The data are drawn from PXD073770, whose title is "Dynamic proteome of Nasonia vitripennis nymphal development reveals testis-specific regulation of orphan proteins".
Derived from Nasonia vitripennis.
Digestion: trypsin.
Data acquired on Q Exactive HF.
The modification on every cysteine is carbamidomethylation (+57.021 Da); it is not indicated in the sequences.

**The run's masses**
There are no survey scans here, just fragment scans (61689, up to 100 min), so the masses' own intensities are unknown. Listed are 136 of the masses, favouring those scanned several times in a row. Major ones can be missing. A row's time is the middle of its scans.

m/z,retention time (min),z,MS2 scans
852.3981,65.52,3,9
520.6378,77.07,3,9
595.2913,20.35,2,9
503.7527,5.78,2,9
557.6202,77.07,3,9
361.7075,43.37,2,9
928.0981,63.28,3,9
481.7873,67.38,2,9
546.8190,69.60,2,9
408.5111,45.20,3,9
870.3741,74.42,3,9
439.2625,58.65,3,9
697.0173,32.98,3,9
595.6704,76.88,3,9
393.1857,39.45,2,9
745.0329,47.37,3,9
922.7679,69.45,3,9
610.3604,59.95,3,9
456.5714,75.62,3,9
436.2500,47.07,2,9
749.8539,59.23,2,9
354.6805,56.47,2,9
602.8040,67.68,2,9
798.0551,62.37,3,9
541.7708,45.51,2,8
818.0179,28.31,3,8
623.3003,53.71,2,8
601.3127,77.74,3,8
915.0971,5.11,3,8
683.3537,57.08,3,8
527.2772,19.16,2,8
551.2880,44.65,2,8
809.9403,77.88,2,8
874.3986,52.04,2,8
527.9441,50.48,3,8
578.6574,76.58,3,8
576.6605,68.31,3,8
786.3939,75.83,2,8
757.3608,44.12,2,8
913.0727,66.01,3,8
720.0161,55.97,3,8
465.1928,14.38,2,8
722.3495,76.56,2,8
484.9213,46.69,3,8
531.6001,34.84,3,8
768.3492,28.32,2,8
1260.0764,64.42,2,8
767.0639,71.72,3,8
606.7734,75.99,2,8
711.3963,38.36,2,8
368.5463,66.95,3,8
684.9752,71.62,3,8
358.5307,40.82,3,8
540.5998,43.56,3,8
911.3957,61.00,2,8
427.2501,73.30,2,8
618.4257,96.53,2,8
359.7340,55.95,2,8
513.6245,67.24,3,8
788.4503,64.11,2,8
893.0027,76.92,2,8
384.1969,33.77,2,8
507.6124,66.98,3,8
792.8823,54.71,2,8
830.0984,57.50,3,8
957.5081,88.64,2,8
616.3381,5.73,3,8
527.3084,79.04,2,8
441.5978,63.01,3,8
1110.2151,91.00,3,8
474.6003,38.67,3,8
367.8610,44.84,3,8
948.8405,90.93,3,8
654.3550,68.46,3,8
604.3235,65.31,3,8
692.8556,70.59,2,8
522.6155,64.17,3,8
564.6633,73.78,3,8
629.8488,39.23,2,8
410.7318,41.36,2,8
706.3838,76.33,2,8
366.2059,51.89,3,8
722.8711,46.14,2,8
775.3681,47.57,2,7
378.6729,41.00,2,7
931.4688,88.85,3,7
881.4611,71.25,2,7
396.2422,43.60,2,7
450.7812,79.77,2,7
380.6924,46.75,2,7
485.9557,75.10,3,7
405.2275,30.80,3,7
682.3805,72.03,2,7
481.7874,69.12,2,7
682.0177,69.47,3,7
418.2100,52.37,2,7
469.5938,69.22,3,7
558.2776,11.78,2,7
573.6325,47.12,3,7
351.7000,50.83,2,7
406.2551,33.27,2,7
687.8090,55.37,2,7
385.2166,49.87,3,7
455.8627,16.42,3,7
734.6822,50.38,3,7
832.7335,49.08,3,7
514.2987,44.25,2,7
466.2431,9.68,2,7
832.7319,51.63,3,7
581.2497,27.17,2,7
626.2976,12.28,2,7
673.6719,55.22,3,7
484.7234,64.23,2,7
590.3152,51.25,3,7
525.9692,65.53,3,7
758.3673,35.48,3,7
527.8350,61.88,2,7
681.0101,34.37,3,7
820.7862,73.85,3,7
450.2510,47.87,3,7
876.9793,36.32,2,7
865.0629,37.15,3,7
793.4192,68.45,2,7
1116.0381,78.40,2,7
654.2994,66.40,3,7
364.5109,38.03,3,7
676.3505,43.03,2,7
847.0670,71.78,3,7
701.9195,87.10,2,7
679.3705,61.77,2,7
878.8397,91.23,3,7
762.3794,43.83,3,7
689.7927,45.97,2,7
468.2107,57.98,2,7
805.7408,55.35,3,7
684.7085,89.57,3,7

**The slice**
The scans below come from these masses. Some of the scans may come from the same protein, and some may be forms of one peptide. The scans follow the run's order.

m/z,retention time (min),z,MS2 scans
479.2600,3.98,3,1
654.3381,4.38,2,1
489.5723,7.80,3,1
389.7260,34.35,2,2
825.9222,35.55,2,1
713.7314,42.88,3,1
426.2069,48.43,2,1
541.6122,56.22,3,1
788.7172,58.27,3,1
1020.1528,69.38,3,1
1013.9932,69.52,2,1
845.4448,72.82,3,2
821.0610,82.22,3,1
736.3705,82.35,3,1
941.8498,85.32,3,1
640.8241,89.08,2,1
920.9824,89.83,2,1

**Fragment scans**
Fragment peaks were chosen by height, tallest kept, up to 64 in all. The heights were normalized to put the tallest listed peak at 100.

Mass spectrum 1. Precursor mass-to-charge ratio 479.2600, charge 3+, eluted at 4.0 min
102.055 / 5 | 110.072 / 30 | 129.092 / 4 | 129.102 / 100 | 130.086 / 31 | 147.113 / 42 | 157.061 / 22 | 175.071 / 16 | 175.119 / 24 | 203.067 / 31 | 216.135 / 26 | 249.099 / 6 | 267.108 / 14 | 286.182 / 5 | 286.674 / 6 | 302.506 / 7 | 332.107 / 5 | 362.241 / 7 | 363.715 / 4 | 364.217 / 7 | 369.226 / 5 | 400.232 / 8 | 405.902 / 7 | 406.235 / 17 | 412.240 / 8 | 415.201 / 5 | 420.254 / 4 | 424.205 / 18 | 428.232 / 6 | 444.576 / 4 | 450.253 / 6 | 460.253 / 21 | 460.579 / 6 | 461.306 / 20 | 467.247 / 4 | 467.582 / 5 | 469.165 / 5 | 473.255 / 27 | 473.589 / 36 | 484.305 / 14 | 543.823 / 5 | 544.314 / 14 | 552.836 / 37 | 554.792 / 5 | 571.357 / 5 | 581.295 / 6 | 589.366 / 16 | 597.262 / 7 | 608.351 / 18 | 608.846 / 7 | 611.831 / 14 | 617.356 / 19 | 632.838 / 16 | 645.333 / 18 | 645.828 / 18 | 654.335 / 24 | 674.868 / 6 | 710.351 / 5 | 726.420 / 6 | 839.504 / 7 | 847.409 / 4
Labelled peaks: {"y1 +K": 147.113, "y3 +SK": 362.241, "y4 +V": 461.306, "y5 +Q": 589.366, "y6 +H": 726.420, "y6++": 363.715, "y7 +I": 839.504, "y7++": 420.254, "y8++ +K": 484.305, "y9++ +H": 552.836, "y10++ +E": 617.356, "y11++ +D": 674.868, "b2 +SD": 203.067, "b3 +E": 332.107, "b4 +H": 469.165, "b5 +K": 597.262, "b6 +I": 710.351, "b7 +H": 847.409, "b7++": 424.205, "b10++ +QVS": 581.295, "b11++ +K": 645.333, "y1-H2O": 129.102, "y1-NH3": 130.086, "y5-H2O": 571.357, "y5-H2O++": 286.182, "y5-NH3++": 286.674, "y9-H2O++": 543.823, "y9-NH3++": 544.314, "y10-H2O++": 608.351, "y10-NH3++": 608.846, "b7-H2O++": 415.201, "a2": 175.071, "precursor-H2O+++": 473.255, "precursor-NH3+++": 473.589, "SK internal": 216.135, "EH-H2O internal": 249.099, "EH internal": 267.108, "immonium E": 102.055, "immonium H": 110.072}
Putative peptide: SDEHKIHQVSKK, probability 99%
Source protein: Proteasome subunit beta (100116234, A0A7M7GBC3)

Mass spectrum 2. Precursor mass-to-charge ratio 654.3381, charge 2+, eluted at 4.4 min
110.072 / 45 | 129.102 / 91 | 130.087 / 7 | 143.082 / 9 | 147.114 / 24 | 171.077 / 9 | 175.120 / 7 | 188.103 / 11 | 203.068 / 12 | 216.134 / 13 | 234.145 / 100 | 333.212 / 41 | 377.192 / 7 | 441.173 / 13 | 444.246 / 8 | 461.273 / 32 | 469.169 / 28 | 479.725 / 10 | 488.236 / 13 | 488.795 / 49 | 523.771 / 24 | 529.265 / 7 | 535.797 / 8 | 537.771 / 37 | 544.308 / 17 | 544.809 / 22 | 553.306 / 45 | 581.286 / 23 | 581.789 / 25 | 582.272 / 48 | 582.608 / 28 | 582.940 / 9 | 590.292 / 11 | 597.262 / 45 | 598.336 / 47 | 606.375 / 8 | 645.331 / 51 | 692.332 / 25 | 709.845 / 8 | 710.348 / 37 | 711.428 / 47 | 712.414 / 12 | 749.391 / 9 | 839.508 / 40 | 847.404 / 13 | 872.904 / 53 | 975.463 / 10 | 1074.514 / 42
Relative to scan 1, this peptide measures about 128.10 Da lighter. Shared peaks include that scan's b2, b4, b5, b6, b7, b10++ and y1. Moved by the same mass, divided by the ion's charge: that scan's y3 to 234.145 (y2 here), y4 to 333.212 (y3 here), y5 to 461.273 (y4 here), y6 to 598.336 (y5 here), y9++ to 488.795 (y8++ here).
Labelled peaks: {"y1 +K": 147.114, "y2 +S": 234.145, "y3 +V": 333.212, "y4 +Q": 461.273, "y5 +H": 598.336, "y7 +KI": 839.508, "y8++ +H": 488.795, "y9++ +E": 553.306, "b2 +SD": 203.068, "b4 +EH": 469.169, "b5 +K": 597.262, "b6 +I": 710.348, "b7 +H": 847.404, "b8 +Q": 975.463, "b8++": 488.236, "b9++ +V": 537.771, "b10++ +S": 581.286, "y1-H2O": 129.102, "y1-NH3": 130.087, "y2-H2O": 216.134, "y4-NH3": 444.246, "y9-H2O++": 544.308, "b6-H2O": 692.332, "b8-NH3++": 479.725, "b9-NH3++": 529.265, "a4": 441.173, "precursor-H2O++": 645.331, "immonium H": 110.072, "y9-H2O++ iso1": 544.809, "b10++ iso1": 581.789}
Putative peptide: SDEHKIHQVSK, probability 99%
Source protein: Proteasome subunit beta (100116234, A0A7M7GBC3)

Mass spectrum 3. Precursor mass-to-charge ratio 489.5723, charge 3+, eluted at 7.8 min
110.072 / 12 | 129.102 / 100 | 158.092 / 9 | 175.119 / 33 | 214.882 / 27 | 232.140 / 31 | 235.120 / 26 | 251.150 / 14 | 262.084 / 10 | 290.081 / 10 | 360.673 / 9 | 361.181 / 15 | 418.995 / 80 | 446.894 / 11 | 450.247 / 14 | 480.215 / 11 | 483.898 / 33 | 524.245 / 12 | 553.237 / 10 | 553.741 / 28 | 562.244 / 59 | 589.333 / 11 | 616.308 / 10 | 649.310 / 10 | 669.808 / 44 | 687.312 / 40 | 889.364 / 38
Labelled peaks: {"y1 +R": 175.119, "y2 +G": 232.140, "y3 +E": 361.181, "y4 +Y": 524.245, "y5 +Y": 687.312, "y7 +SD": 889.364, "y9++ +PH": 562.244, "y11++ +SK": 669.808, "y1-NH3": 158.092, "y9-H2O++": 553.237, "precursor-NH3+++": 483.898, "PH internal": 235.120, "SKPH internal": 450.247, "immonium H": 110.072}
Putative peptide: KSKPHSDYYEGR, probability 99%
Source protein: Uncharacterized protein (A0A7M7Q1E2)

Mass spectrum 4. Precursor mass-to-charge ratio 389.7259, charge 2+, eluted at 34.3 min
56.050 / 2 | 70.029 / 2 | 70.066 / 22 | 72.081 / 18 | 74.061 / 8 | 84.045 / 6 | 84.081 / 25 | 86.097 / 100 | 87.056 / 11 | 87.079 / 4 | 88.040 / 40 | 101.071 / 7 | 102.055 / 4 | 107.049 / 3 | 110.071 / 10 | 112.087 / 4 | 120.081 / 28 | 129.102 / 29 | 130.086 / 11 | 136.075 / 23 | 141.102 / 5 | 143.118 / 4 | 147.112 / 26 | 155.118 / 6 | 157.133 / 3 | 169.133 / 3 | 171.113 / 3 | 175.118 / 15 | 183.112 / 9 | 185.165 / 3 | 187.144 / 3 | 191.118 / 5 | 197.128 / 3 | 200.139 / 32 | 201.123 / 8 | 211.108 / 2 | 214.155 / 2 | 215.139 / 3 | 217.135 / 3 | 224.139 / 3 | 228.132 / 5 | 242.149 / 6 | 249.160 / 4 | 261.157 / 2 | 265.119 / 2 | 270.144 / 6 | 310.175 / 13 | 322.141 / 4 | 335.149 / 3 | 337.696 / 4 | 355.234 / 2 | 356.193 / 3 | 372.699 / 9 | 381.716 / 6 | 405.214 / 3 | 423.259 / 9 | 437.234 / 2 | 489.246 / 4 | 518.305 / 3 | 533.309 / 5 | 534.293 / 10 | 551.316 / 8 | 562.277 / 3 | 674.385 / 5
Labelled peaks: {"y1 +K": 147.112, "y3 +YI": 423.259, "b2 +GI": 171.113, "b4 +QG": 356.193, "y1-H2O": 129.102, "y1-NH3": 130.086, "a2": 143.118, "immonium Q-NH3": 84.045, "immonium K-NH3": 84.081, "immonium L/I": 86.097, "immonium Q": 101.071, "immonium Y": 136.075}
Putative peptide: GIQGYIK, probability 45%

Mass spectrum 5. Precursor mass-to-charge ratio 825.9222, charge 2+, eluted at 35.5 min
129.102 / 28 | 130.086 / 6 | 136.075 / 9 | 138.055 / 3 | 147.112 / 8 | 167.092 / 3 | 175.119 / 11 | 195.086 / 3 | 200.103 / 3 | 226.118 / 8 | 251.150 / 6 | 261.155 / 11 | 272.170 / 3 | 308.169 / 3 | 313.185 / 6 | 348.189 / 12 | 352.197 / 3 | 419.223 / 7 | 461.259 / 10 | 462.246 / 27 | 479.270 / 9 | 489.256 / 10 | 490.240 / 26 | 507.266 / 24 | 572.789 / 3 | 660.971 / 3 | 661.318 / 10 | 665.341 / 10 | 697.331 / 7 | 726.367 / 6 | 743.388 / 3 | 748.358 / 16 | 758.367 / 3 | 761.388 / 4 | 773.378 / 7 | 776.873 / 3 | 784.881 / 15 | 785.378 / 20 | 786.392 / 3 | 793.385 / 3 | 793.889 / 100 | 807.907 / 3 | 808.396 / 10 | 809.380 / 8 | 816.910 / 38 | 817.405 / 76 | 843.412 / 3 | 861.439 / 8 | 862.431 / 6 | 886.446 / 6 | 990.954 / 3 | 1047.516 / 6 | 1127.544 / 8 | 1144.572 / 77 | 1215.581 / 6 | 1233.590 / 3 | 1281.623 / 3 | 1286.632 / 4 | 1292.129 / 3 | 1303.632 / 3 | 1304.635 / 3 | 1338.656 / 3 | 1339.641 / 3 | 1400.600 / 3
Labelled peaks: {"y1 +K": 147.112, "y2 +N": 261.155, "y3 +S": 348.189, "y4 +A": 419.223, "y7 +GNA": 661.318, "y8 +S": 748.358, "y9 +I": 861.439, "y10 +W": 1047.516, "y11 +P": 1144.572, "y11++": 572.789, "y12 +H": 1281.623, "y13 +G": 1338.656, "y14++ +L": 726.367, "b2 +QA": 200.103, "b3 +L": 313.185, "b5 +GH": 507.266, "y1-H2O": 129.102, "y1-NH3": 130.086, "y11-NH3": 1127.544, "b4-H2O": 352.197, "b5-H2O": 489.256, "b5-NH3": 490.240, "b7-NH3": 773.378, "b8-NH3": 886.446, "b12-NH3": 1215.581, "b13-NH3": 1286.632, "a5": 479.270, "precursor-H2O++": 816.910, "precursor-NH3++": 817.405, "GH-CO internal": 167.092, "GH internal": 195.086, "LGH internal": 308.169}
Putative peptide: QALGHPWISGNAASNK, probability 99%
Source protein: Calcium/calmodulin-dependent protein kinase type 1 (A0A7M7HEF1)

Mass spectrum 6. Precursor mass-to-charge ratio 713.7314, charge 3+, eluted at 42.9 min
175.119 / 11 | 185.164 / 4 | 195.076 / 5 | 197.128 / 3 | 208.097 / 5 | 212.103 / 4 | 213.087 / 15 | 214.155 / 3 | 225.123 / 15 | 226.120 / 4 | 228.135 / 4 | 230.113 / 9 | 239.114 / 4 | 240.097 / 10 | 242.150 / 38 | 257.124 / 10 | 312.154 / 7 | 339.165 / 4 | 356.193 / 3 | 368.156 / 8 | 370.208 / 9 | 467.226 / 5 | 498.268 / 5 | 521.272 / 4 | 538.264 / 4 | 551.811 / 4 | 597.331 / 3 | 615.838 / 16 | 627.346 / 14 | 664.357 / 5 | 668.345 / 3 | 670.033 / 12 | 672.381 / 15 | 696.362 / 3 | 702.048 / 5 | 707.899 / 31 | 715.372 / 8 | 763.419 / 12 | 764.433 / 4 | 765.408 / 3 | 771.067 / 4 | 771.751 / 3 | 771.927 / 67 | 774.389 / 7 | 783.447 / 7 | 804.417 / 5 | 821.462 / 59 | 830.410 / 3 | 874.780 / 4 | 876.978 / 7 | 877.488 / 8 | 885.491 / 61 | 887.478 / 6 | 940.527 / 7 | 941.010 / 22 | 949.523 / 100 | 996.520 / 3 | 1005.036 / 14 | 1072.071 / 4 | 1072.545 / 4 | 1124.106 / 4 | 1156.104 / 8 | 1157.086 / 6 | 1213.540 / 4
Labelled peaks: {"y1 +R": 175.119, "y7": 783.447, "y9++ +YR": 551.811, "y10++ +Q": 615.838, "y11++ +I": 672.381, "y12++ +A": 707.899, "y13++ +Q": 771.927, "y14++ +V": 821.462, "y15++ +Q": 885.491, "y16++ +Q": 949.523, "b2 +LQ": 242.150, "b3 +Q": 370.208, "b4 +Q": 498.268, "b5 +V": 597.331, "y13-NH3++": 763.419, "y15-NH3++": 876.978, "y16-NH3++": 941.010, "y17-NH3++": 1005.036, "b2-NH3": 225.123, "a2": 214.155, "QV internal": 228.135, "QQ internal": 257.124, "QQV internal": 356.193}
Putative peptide: LQQQVQAIQYRPAQQIAR, probability 99%
Source protein: Uncharacterized protein (A0A7M7Q1E2)

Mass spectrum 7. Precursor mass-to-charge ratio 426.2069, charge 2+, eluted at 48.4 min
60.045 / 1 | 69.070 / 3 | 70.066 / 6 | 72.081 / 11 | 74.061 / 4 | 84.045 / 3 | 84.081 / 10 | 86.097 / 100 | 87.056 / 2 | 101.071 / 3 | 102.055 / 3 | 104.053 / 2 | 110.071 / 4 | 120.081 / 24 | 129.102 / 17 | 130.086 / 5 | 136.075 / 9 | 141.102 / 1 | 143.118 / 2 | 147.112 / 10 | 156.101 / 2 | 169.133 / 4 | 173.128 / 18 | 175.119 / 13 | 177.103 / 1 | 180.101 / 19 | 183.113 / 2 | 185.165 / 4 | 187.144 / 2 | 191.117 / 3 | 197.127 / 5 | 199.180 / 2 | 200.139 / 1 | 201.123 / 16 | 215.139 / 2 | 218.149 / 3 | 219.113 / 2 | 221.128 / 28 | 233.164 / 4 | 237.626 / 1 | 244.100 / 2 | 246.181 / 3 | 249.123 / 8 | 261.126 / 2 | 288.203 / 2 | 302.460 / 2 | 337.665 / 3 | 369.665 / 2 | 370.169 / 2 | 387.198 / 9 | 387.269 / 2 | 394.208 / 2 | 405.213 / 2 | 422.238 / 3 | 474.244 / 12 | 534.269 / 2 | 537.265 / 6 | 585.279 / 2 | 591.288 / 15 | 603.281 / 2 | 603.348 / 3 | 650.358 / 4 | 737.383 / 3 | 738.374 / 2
Labelled peaks: {"y1 +R": 175.119, "y3 +PD": 387.198, "y4 +F": 534.269, "y5 +G": 591.288, "y6++ +M[+15.9949]": 369.665, "b2 +LM[+15.9949]": 261.126, "y3-NH3": 370.169, "y6-CH4SO++": 337.665, "b2-CH4SO": 197.127, "precursor-CH4SO++": 394.208, "immonium P": 70.066, "immonium L/I": 86.097, "immonium M": 104.053, "immonium F": 120.081}
Putative peptide: LM[+15.9949]GFPDR, probability 80%
Source protein: Uncharacterized protein (100118565, A0A7M6UW47), if the peptide is right

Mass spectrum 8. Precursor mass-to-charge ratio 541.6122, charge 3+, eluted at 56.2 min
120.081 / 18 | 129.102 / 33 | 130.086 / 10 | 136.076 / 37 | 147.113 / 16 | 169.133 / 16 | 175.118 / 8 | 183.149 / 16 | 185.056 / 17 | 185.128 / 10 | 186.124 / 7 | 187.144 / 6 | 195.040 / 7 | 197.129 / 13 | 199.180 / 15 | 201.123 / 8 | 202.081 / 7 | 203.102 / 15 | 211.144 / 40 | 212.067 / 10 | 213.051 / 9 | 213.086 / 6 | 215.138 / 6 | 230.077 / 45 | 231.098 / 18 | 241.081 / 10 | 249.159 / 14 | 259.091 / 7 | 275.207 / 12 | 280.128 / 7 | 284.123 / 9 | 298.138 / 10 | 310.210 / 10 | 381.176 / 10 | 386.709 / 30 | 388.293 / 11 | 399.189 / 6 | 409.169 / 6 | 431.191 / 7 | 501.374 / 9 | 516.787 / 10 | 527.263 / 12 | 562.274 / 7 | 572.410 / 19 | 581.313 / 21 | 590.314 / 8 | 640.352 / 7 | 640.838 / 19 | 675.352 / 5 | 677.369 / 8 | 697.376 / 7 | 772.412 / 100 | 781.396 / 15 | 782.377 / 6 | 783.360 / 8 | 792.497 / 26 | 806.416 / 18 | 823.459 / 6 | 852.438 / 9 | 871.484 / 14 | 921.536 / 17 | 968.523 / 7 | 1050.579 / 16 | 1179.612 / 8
Labelled peaks: {"y1 +K": 147.113, "y2 +K": 275.207, "y3 +L": 388.293, "y4 +L": 501.374, "y5 +A": 572.410, "y7 +GY": 792.497, "y8 +E": 921.536, "y9 +E": 1050.579, "y10 +E": 1179.612, "y10++": 590.314, "y11++ +T": 640.838, "y12++ +L": 697.376, "b2 +DN": 230.077, "y1-H2O": 129.102, "y1-NH3": 130.086, "y9-H2O++": 516.787, "y10-H2O++": 581.313, "b2-H2O": 212.067, "b2-NH3": 213.051, "a2": 202.081, "immonium Y": 136.076}
Putative peptide: DNLTEEEGYALLKK, probability 99%
Source protein: Proteasome subunit beta (100116234, A0A7M7GBC3)

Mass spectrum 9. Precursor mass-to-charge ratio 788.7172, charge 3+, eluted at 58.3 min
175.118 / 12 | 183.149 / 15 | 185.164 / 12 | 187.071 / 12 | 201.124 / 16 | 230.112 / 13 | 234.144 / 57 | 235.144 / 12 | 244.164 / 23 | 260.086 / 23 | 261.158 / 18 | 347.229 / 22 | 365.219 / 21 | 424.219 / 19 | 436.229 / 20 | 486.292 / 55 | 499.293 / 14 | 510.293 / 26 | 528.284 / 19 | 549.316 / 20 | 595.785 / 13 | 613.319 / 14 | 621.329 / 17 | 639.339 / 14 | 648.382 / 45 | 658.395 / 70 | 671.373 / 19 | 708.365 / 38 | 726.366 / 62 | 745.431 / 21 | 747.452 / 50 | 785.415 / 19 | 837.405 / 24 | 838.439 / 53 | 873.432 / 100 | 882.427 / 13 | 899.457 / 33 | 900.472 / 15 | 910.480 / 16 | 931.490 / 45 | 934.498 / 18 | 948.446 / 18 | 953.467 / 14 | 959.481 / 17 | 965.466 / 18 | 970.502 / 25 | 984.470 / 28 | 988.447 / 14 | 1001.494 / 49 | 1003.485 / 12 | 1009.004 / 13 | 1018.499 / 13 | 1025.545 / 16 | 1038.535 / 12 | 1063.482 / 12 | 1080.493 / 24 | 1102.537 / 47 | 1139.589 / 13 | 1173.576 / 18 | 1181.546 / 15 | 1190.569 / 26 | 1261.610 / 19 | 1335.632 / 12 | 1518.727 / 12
Labelled peaks: {"y2 +SK": 234.144, "y3 +I": 347.229, "y4 +Y": 510.293, "y5 +E": 639.339, "y6 +S": 726.366, "y7 +F": 873.432, "y8 +Q": 1001.494, "y9 +T": 1102.537, "y10 +A": 1173.576, "b6": 658.395, "b7 +S": 745.431, "b9 +GE": 931.490, "b12 +SGD": 1190.569, "b12++": 595.785, "b13 +A": 1261.610, "y5-H2O": 621.329, "y8-NH3": 984.470, "b8-NH3": 785.415, "GE internal": 187.071, "IS internal": 201.124, "TQ internal": 230.112, "SGD internal": 260.086}
Putative peptide: KLVM[+15.9949]AVSGESGDATQFSEYISK isolated at M+1, probability 99%
Source protein: Proteasome subunit beta (100116234, A0A7M7GBC3)

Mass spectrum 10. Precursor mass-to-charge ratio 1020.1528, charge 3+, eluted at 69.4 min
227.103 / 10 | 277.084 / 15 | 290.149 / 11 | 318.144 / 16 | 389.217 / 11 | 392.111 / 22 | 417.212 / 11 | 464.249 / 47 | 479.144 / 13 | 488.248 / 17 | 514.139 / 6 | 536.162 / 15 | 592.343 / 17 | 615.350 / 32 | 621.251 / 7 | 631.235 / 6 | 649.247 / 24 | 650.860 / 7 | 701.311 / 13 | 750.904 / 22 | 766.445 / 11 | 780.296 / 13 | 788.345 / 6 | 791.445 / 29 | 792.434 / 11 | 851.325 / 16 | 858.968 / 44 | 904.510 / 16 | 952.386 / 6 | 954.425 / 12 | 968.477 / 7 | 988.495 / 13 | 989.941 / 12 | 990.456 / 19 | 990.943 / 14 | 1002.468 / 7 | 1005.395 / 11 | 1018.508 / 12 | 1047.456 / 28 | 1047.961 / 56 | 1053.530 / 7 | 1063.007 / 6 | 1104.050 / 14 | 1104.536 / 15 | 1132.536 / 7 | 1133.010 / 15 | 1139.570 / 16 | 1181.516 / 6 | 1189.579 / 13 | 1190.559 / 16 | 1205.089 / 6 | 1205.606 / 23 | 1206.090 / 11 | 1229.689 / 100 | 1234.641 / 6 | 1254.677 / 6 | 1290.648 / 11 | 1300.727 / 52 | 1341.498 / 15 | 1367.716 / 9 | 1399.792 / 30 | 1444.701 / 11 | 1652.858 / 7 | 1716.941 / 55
Labelled peaks: {"y4": 464.249, "y5 +K": 592.343, "y7 +AQ": 791.445, "y8 +L": 904.510, "y11 +PEV": 1229.689, "y11++": 615.350, "y12 +A": 1300.727, "y12++": 650.860, "y13 +V": 1399.792, "y16 +PGY": 1716.941, "y16++": 858.968, "y20++": 1053.530, "y21++ +T": 1104.050, "y22++ +A": 1139.570, "y23++ +M": 1205.089, "b2 +M[+15.9949]E": 277.084, "b3 +D": 392.111, "b4 +S": 479.144, "b5 +G": 536.162, "b6 +I": 649.247, "b7 +M": 780.296, "b8 +A": 851.325, "b9 +T": 952.386, "b13": 1341.498, "b6-H2O": 631.235, "b10-H2O": 1005.395, "a6": 621.251, "PE internal": 227.103, "PGY internal": 318.144, "KPY internal": 389.217, "IMAT internal": 417.212, "PGYVA internal": 488.248}
Putative peptide: M[+15.9949]EDSGIMATACGTPGYVAPEVLAQKPYGK isolated at M+1, probability 99%
Source protein: Calcium/calmodulin-dependent protein kinase type 1 (A0A7M7HEF1)

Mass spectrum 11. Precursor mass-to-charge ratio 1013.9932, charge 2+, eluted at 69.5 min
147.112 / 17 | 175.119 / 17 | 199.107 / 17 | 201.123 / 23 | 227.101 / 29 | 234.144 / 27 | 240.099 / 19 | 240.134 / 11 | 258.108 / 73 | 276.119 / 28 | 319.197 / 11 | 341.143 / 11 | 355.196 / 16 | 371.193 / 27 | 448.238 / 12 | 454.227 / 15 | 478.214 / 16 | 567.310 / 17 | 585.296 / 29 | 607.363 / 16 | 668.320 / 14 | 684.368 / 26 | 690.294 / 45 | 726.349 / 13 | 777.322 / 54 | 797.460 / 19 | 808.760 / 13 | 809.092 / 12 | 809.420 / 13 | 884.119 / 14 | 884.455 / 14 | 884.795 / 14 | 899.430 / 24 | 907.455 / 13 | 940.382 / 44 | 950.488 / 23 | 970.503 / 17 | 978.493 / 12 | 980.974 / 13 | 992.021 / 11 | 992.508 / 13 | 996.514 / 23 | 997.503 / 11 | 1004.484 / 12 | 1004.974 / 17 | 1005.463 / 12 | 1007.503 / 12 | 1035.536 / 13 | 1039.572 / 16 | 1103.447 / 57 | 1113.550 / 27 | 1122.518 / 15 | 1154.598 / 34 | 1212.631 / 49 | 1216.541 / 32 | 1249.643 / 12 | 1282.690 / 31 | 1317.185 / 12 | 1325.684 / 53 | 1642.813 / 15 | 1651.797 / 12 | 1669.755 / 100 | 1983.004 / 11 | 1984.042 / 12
Labelled peaks: {"y1 +K": 147.112, "y2 +S": 234.144, "y4 +ED": 478.214, "y6 +PD": 690.294, "y7 +S": 777.322, "y8 +Y": 940.382, "y9 +Y": 1103.447, "y10 +L": 1216.541, "y14": 1669.755, "y15++ +K": 899.430, "b10": 1249.643, "a2": 201.123, "precursor-H2O++": 1004.484, "precursor-NH3++": 1004.974, "PEN internal": 341.143, "KPE internal": 355.196, "PENL internal": 454.227, "PENLL internal": 567.310}
Putative peptide: DLKPENLLYYSPDEDSK isolated at M+1, probability 99%
Source protein: Calcium/calmodulin-dependent protein kinase type 1 (A0A7M7HEF1)

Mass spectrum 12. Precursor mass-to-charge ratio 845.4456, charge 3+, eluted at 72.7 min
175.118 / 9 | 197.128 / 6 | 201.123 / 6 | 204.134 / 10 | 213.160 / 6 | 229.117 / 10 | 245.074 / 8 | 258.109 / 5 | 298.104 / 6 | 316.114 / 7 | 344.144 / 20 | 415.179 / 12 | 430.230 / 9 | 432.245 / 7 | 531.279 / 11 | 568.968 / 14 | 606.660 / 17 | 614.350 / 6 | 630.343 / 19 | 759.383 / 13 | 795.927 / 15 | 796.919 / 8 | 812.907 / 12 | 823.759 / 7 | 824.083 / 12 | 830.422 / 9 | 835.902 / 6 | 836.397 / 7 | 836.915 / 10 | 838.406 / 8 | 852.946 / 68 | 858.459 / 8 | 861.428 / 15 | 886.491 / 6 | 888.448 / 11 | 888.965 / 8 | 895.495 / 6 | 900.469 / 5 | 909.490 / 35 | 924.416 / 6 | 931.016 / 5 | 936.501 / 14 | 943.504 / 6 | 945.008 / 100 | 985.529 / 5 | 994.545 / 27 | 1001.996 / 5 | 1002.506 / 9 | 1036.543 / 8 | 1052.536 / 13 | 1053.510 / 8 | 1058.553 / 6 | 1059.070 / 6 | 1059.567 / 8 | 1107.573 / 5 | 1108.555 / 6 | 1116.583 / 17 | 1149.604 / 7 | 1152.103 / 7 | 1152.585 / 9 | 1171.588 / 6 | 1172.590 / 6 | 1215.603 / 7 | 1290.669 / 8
Labelled peaks: {"b2 +IS": 201.123, "b6": 614.350, "b8 +TD": 830.422, "b9 +L": 943.504, "b15++": 795.927, "b16++ +N": 852.946, "b17++ +L": 909.490, "b18++ +A": 945.008, "b19++ +V": 994.545, "b20++ +E": 1059.070, "b21++ +D": 1116.583, "b22++ +A": 1152.103, "b18-NH3++": 936.501, "b19-H2O++": 985.529, "b21-H2O++": 1107.573, "DL internal": 229.117, "DAA internal": 258.109, "EDA-H2O internal": 298.104, "EDA internal": 316.114, "VED internal": 344.144, "AVED internal": 415.179, "b20++ iso1": 1059.567}
Putative peptide: ISKDGITDLPHITAQNLAVEDAAAA, probability 99%
Source protein: Proteasome subunit beta (100116234, A0A7M7GBC3)

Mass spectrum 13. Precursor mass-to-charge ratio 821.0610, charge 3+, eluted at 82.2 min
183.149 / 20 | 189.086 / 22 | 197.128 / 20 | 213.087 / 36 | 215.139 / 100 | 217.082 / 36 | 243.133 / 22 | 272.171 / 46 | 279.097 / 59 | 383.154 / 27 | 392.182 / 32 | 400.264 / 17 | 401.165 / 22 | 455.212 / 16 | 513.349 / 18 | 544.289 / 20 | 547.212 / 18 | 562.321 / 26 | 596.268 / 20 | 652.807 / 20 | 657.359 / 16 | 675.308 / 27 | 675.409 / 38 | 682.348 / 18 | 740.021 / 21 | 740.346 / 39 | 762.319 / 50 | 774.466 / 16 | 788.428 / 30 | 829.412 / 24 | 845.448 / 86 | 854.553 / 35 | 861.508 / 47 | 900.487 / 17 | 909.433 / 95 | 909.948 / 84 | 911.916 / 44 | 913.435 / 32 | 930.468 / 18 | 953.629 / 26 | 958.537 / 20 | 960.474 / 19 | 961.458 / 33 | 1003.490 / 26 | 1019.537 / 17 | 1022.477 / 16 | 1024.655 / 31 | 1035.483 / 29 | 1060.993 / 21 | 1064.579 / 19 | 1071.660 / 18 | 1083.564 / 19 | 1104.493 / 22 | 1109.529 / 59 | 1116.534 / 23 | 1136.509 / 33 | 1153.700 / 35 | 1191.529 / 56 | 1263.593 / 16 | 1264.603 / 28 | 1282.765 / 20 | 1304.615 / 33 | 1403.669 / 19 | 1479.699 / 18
Labelled peaks: no assignments
Putative peptide: no confident match

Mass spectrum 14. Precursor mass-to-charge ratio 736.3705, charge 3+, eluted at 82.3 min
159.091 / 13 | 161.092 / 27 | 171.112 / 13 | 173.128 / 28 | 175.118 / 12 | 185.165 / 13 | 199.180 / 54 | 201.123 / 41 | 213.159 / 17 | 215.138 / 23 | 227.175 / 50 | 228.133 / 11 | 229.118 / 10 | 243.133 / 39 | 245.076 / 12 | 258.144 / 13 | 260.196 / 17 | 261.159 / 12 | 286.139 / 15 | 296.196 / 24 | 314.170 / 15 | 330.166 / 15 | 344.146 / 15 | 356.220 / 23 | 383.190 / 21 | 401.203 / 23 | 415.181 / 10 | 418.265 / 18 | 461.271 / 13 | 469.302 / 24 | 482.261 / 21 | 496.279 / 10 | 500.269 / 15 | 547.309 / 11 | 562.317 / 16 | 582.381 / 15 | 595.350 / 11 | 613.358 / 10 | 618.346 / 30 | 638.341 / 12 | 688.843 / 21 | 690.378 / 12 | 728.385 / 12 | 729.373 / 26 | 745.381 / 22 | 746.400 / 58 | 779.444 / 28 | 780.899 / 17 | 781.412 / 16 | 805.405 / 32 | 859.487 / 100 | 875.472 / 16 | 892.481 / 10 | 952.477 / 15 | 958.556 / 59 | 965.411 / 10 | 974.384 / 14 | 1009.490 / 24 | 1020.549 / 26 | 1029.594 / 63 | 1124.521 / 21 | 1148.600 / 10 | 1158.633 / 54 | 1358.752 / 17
Labelled peaks: {"y2 +AA": 161.092, "b3 +DGI": 286.139, "b13++": 688.843, "b14++ +L": 745.381, "b15++ +A": 780.899, "b18++ +VED": 952.477, "a3": 258.144}
Putative peptide: DGITDLPHITAQNLAVEDAAAA isolated at M+1, probability 60%
Source protein: Proteasome subunit beta (100116234, A0A7M7GBC3), if the peptide is right

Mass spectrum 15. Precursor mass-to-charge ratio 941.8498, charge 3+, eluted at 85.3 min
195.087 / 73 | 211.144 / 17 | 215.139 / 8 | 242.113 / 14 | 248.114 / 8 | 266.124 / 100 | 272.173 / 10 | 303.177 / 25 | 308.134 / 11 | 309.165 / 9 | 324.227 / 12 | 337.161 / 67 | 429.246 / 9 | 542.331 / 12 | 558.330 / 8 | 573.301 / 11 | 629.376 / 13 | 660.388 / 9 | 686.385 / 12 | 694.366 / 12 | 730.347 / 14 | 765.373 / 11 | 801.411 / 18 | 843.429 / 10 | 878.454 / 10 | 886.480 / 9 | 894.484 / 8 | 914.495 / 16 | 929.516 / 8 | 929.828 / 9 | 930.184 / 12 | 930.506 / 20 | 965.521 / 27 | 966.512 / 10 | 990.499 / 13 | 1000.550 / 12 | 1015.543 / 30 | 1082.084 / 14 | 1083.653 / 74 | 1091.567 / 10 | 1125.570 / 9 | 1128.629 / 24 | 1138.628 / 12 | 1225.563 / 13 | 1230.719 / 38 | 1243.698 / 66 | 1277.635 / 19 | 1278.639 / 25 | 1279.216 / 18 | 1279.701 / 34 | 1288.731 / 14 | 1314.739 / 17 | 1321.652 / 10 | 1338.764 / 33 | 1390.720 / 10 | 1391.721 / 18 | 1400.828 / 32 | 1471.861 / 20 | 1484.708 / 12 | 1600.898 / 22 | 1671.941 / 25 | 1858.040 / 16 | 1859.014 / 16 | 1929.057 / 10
Labelled peaks: {"y9": 1083.653, "y9++": 542.331, "y10 +F": 1230.719, "y12 +GL": 1400.828, "y13 +A": 1471.861, "y14 +E": 1600.898, "y15 +A": 1671.941, "y16 +W": 1858.040, "y16++": 929.516, "y17 +A": 1929.057, "y18++ +A": 1000.550, "y19++ +Y": 1082.084, "y20++ +L": 1138.628, "y22++ +PI": 1243.698, "y23++ +A": 1279.216, "y24++ +A": 1314.739, "b2 +GH": 195.087, "b3 +A": 266.124, "b4 +A": 337.161, "b7 +PIL": 660.388, "b9 +YA": 894.484, "b10 +A": 965.521, "b3-H2O": 248.114, "a4": 309.165, "PI internal": 211.144, "PIL internal": 324.227, "PILYA internal": 558.330}
Putative peptide: GHAAPILYAAWAEAGLFPTKELLNLR isolated at M+1, probability 90%
Source protein: transketolase (100115215, A0A7M7G1J0)

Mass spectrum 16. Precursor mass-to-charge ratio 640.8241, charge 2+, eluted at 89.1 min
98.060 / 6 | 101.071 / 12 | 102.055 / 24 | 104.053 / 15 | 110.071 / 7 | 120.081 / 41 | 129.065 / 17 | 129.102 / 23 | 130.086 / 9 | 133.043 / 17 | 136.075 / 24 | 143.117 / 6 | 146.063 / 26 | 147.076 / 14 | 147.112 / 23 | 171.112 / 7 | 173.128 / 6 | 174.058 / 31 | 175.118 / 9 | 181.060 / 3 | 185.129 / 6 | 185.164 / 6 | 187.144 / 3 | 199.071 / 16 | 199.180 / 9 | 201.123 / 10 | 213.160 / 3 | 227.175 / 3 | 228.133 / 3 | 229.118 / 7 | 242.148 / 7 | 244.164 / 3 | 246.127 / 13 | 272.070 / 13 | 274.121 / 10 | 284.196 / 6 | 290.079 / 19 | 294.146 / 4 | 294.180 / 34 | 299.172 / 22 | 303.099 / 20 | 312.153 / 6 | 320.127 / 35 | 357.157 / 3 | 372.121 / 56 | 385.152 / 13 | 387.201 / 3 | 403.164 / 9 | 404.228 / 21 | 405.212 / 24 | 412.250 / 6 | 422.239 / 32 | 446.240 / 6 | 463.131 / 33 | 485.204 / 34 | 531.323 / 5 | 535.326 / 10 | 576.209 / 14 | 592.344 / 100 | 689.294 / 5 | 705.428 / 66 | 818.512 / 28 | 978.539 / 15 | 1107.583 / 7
Labelled peaks: {"y1 +K": 147.112, "y2 +F": 294.180, "y3 +Q": 422.239, "y4 +I": 535.326, "y5 +G": 592.344, "y6 +I": 705.428, "y7 +L": 818.512, "y8 +C": 978.539, "y9 +E": 1107.583, "b1 +[+42.0106]-M": 174.058, "b2 +E": 303.099, "b3 +C": 463.131, "b4 +L": 576.209, "b5 +I": 689.294, "y1-H2O": 129.102, "y1-NH3": 130.086, "y3-H2O": 404.228, "y3-NH3": 405.212, "a1": 146.063, "IG-CO internal": 143.117, "IG internal": 171.112, "LI-CO internal": 199.180, "LI internal": 227.175, "IQ internal": 242.148, "CL-CO internal": 246.127, "EC-H2O internal": 272.070, "CL internal": 274.121, "LIG internal": 284.196, "EC internal": 290.079, "GIQ internal": 299.172, "ECL-H2O internal": 385.152, "ECL internal": 403.164, "GIQF internal": 446.240, "immonium Q": 101.071, "immonium E": 102.055, "immonium M": 104.053, "immonium F": 120.081, "immonium C(cam)": 133.043}
Putative peptide: [+42.0106]-MECLIGIQFK, probability 99%
Source protein: Proteasome subunit beta (100116234, A0A7M7GBC3)

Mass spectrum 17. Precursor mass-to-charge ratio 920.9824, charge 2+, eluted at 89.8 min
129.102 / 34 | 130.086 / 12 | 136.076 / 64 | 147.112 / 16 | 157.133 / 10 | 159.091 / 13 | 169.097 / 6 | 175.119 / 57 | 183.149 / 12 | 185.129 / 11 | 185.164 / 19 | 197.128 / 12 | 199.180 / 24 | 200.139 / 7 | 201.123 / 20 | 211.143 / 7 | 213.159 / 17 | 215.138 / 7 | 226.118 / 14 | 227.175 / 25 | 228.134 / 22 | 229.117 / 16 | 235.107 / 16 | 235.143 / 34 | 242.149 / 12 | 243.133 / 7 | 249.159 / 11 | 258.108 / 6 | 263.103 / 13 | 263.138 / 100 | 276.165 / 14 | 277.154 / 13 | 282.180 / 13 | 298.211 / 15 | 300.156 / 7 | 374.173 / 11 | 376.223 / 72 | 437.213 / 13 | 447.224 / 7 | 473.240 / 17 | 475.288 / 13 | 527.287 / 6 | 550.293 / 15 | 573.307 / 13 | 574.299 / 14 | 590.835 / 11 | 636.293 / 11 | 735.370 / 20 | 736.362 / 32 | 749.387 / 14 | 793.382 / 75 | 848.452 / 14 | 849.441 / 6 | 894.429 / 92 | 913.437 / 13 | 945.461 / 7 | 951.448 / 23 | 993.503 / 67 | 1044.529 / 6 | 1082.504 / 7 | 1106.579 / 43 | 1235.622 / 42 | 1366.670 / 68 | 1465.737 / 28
Labelled peaks: {"y1 +R": 175.119, "y3 +FD": 437.213, "y4 +L": 550.293, "y6 +GE": 736.362, "y7 +G": 793.382, "y8 +T": 894.429, "y9 +V": 993.503, "y10 +L": 1106.579, "y11 +E": 1235.622, "y12 +M": 1366.670, "y13 +V": 1465.737, "b2 +VY": 263.138, "b3 +L": 376.223, "b4 +V": 475.288, "b6 +ME": 735.370, "b7 +L": 848.452, "a2": 235.143, "LV-CO internal": 185.164, "VT internal": 201.123, "LV internal": 213.159, "EL-CO internal": 215.138, "FD-CO internal": 235.107, "EL internal": 243.133, "YL-CO internal": 249.159, "FD internal": 263.103, "YL internal": 277.154, "GEL internal": 300.156, "MEL internal": 374.173, "GELF internal": 447.224, "LVME internal": 473.240, "immonium Y": 136.076}
Putative peptide: VYLVMELVTGGELFDR, probability 99%
Source protein: Calcium/calmodulin-dependent protein kinase type 1 (A0A7M7HEF1)

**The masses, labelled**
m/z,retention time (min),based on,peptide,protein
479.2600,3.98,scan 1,SDEHKIHQVSKK,Proteasome subunit beta (A0A7M7GBC3)
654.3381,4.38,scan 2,SDEHKIHQVSK,Proteasome subunit beta (A0A7M7GBC3)
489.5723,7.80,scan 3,KSKPHSDYYEGR,Uncharacterized protein (A0A7M7Q1E2)
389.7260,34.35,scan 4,GIQGYIK (only a guess),-
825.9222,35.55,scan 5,QALGHPWISGNAASNK,Calcium/calmodulin-dependent protein kinase type 1 (A0A7M7HEF1)
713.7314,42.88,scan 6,LQQQVQAIQYRPAQQIAR,Uncharacterized protein (A0A7M7Q1E2)
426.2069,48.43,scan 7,LM[+15.9949]GFPDR (uncertain),"Uncharacterized protein (A0A7M6UW47), if the peptide is right"
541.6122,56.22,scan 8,DNLTEEEGYALLKK,Proteasome subunit beta (A0A7M7GBC3)
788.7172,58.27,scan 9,KLVM[+15.9949]AVSGESGDATQFSEYISK isolated at M+1,Proteasome subunit beta (A0A7M7GBC3)
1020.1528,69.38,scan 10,M[+15.9949]EDSGIMATACGTPGYVAPEVLAQKPYGK isolated at M+1,Calcium/calmodulin-dependent protein kinase type 1 (A0A7M7HEF1)
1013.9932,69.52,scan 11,DLKPENLLYYSPDEDSK isolated at M+1,Calcium/calmodulin-dependent protein kinase type 1 (A0A7M7HEF1)
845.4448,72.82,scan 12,ISKDGITDLPHITAQNLAVEDAAAA,Proteasome subunit beta (A0A7M7GBC3)
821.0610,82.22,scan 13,not assigned,-
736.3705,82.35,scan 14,DGITDLPHITAQNLAVEDAAAA isolated at M+1 (uncertain),"Proteasome subunit beta (A0A7M7GBC3), if the peptide is right"
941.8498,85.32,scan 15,GHAAPILYAAWAEAGLFPTKELLNLR isolated at M+1,transketolase (A0A7M7G1J0)
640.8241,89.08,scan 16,[+42.0106]-MECLIGIQFK,Proteasome subunit beta (A0A7M7GBC3)
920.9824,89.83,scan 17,VYLVMELVTGGELFDR,Calcium/calmodulin-dependent protein kinase type 1 (A0A7M7HEF1)

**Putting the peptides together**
- Scans 1, 2, 8, 9, 12 and 16: 6 peptides of Proteasome subunit beta (100116234, A0A7M7GBC3). These scans cover residues 1-10, 30-62, 149-162 and 183-207 of its 207 residues. Scan 14 may belong here too.
- Scans 3 and 6: 2 peptides of Uncharacterized protein (A0A7M7Q1E2). These scans cover residues 355-372 and 432-443 of its 560 residues.
- Scans 5, 10, 11 and 17: 4 peptides of Calcium/calmodulin-dependent protein kinase type 1 (A0A7M7HEF1). These scans cover residues 126-141, 176-192, 203-231 and 303-318 of its 397 residues.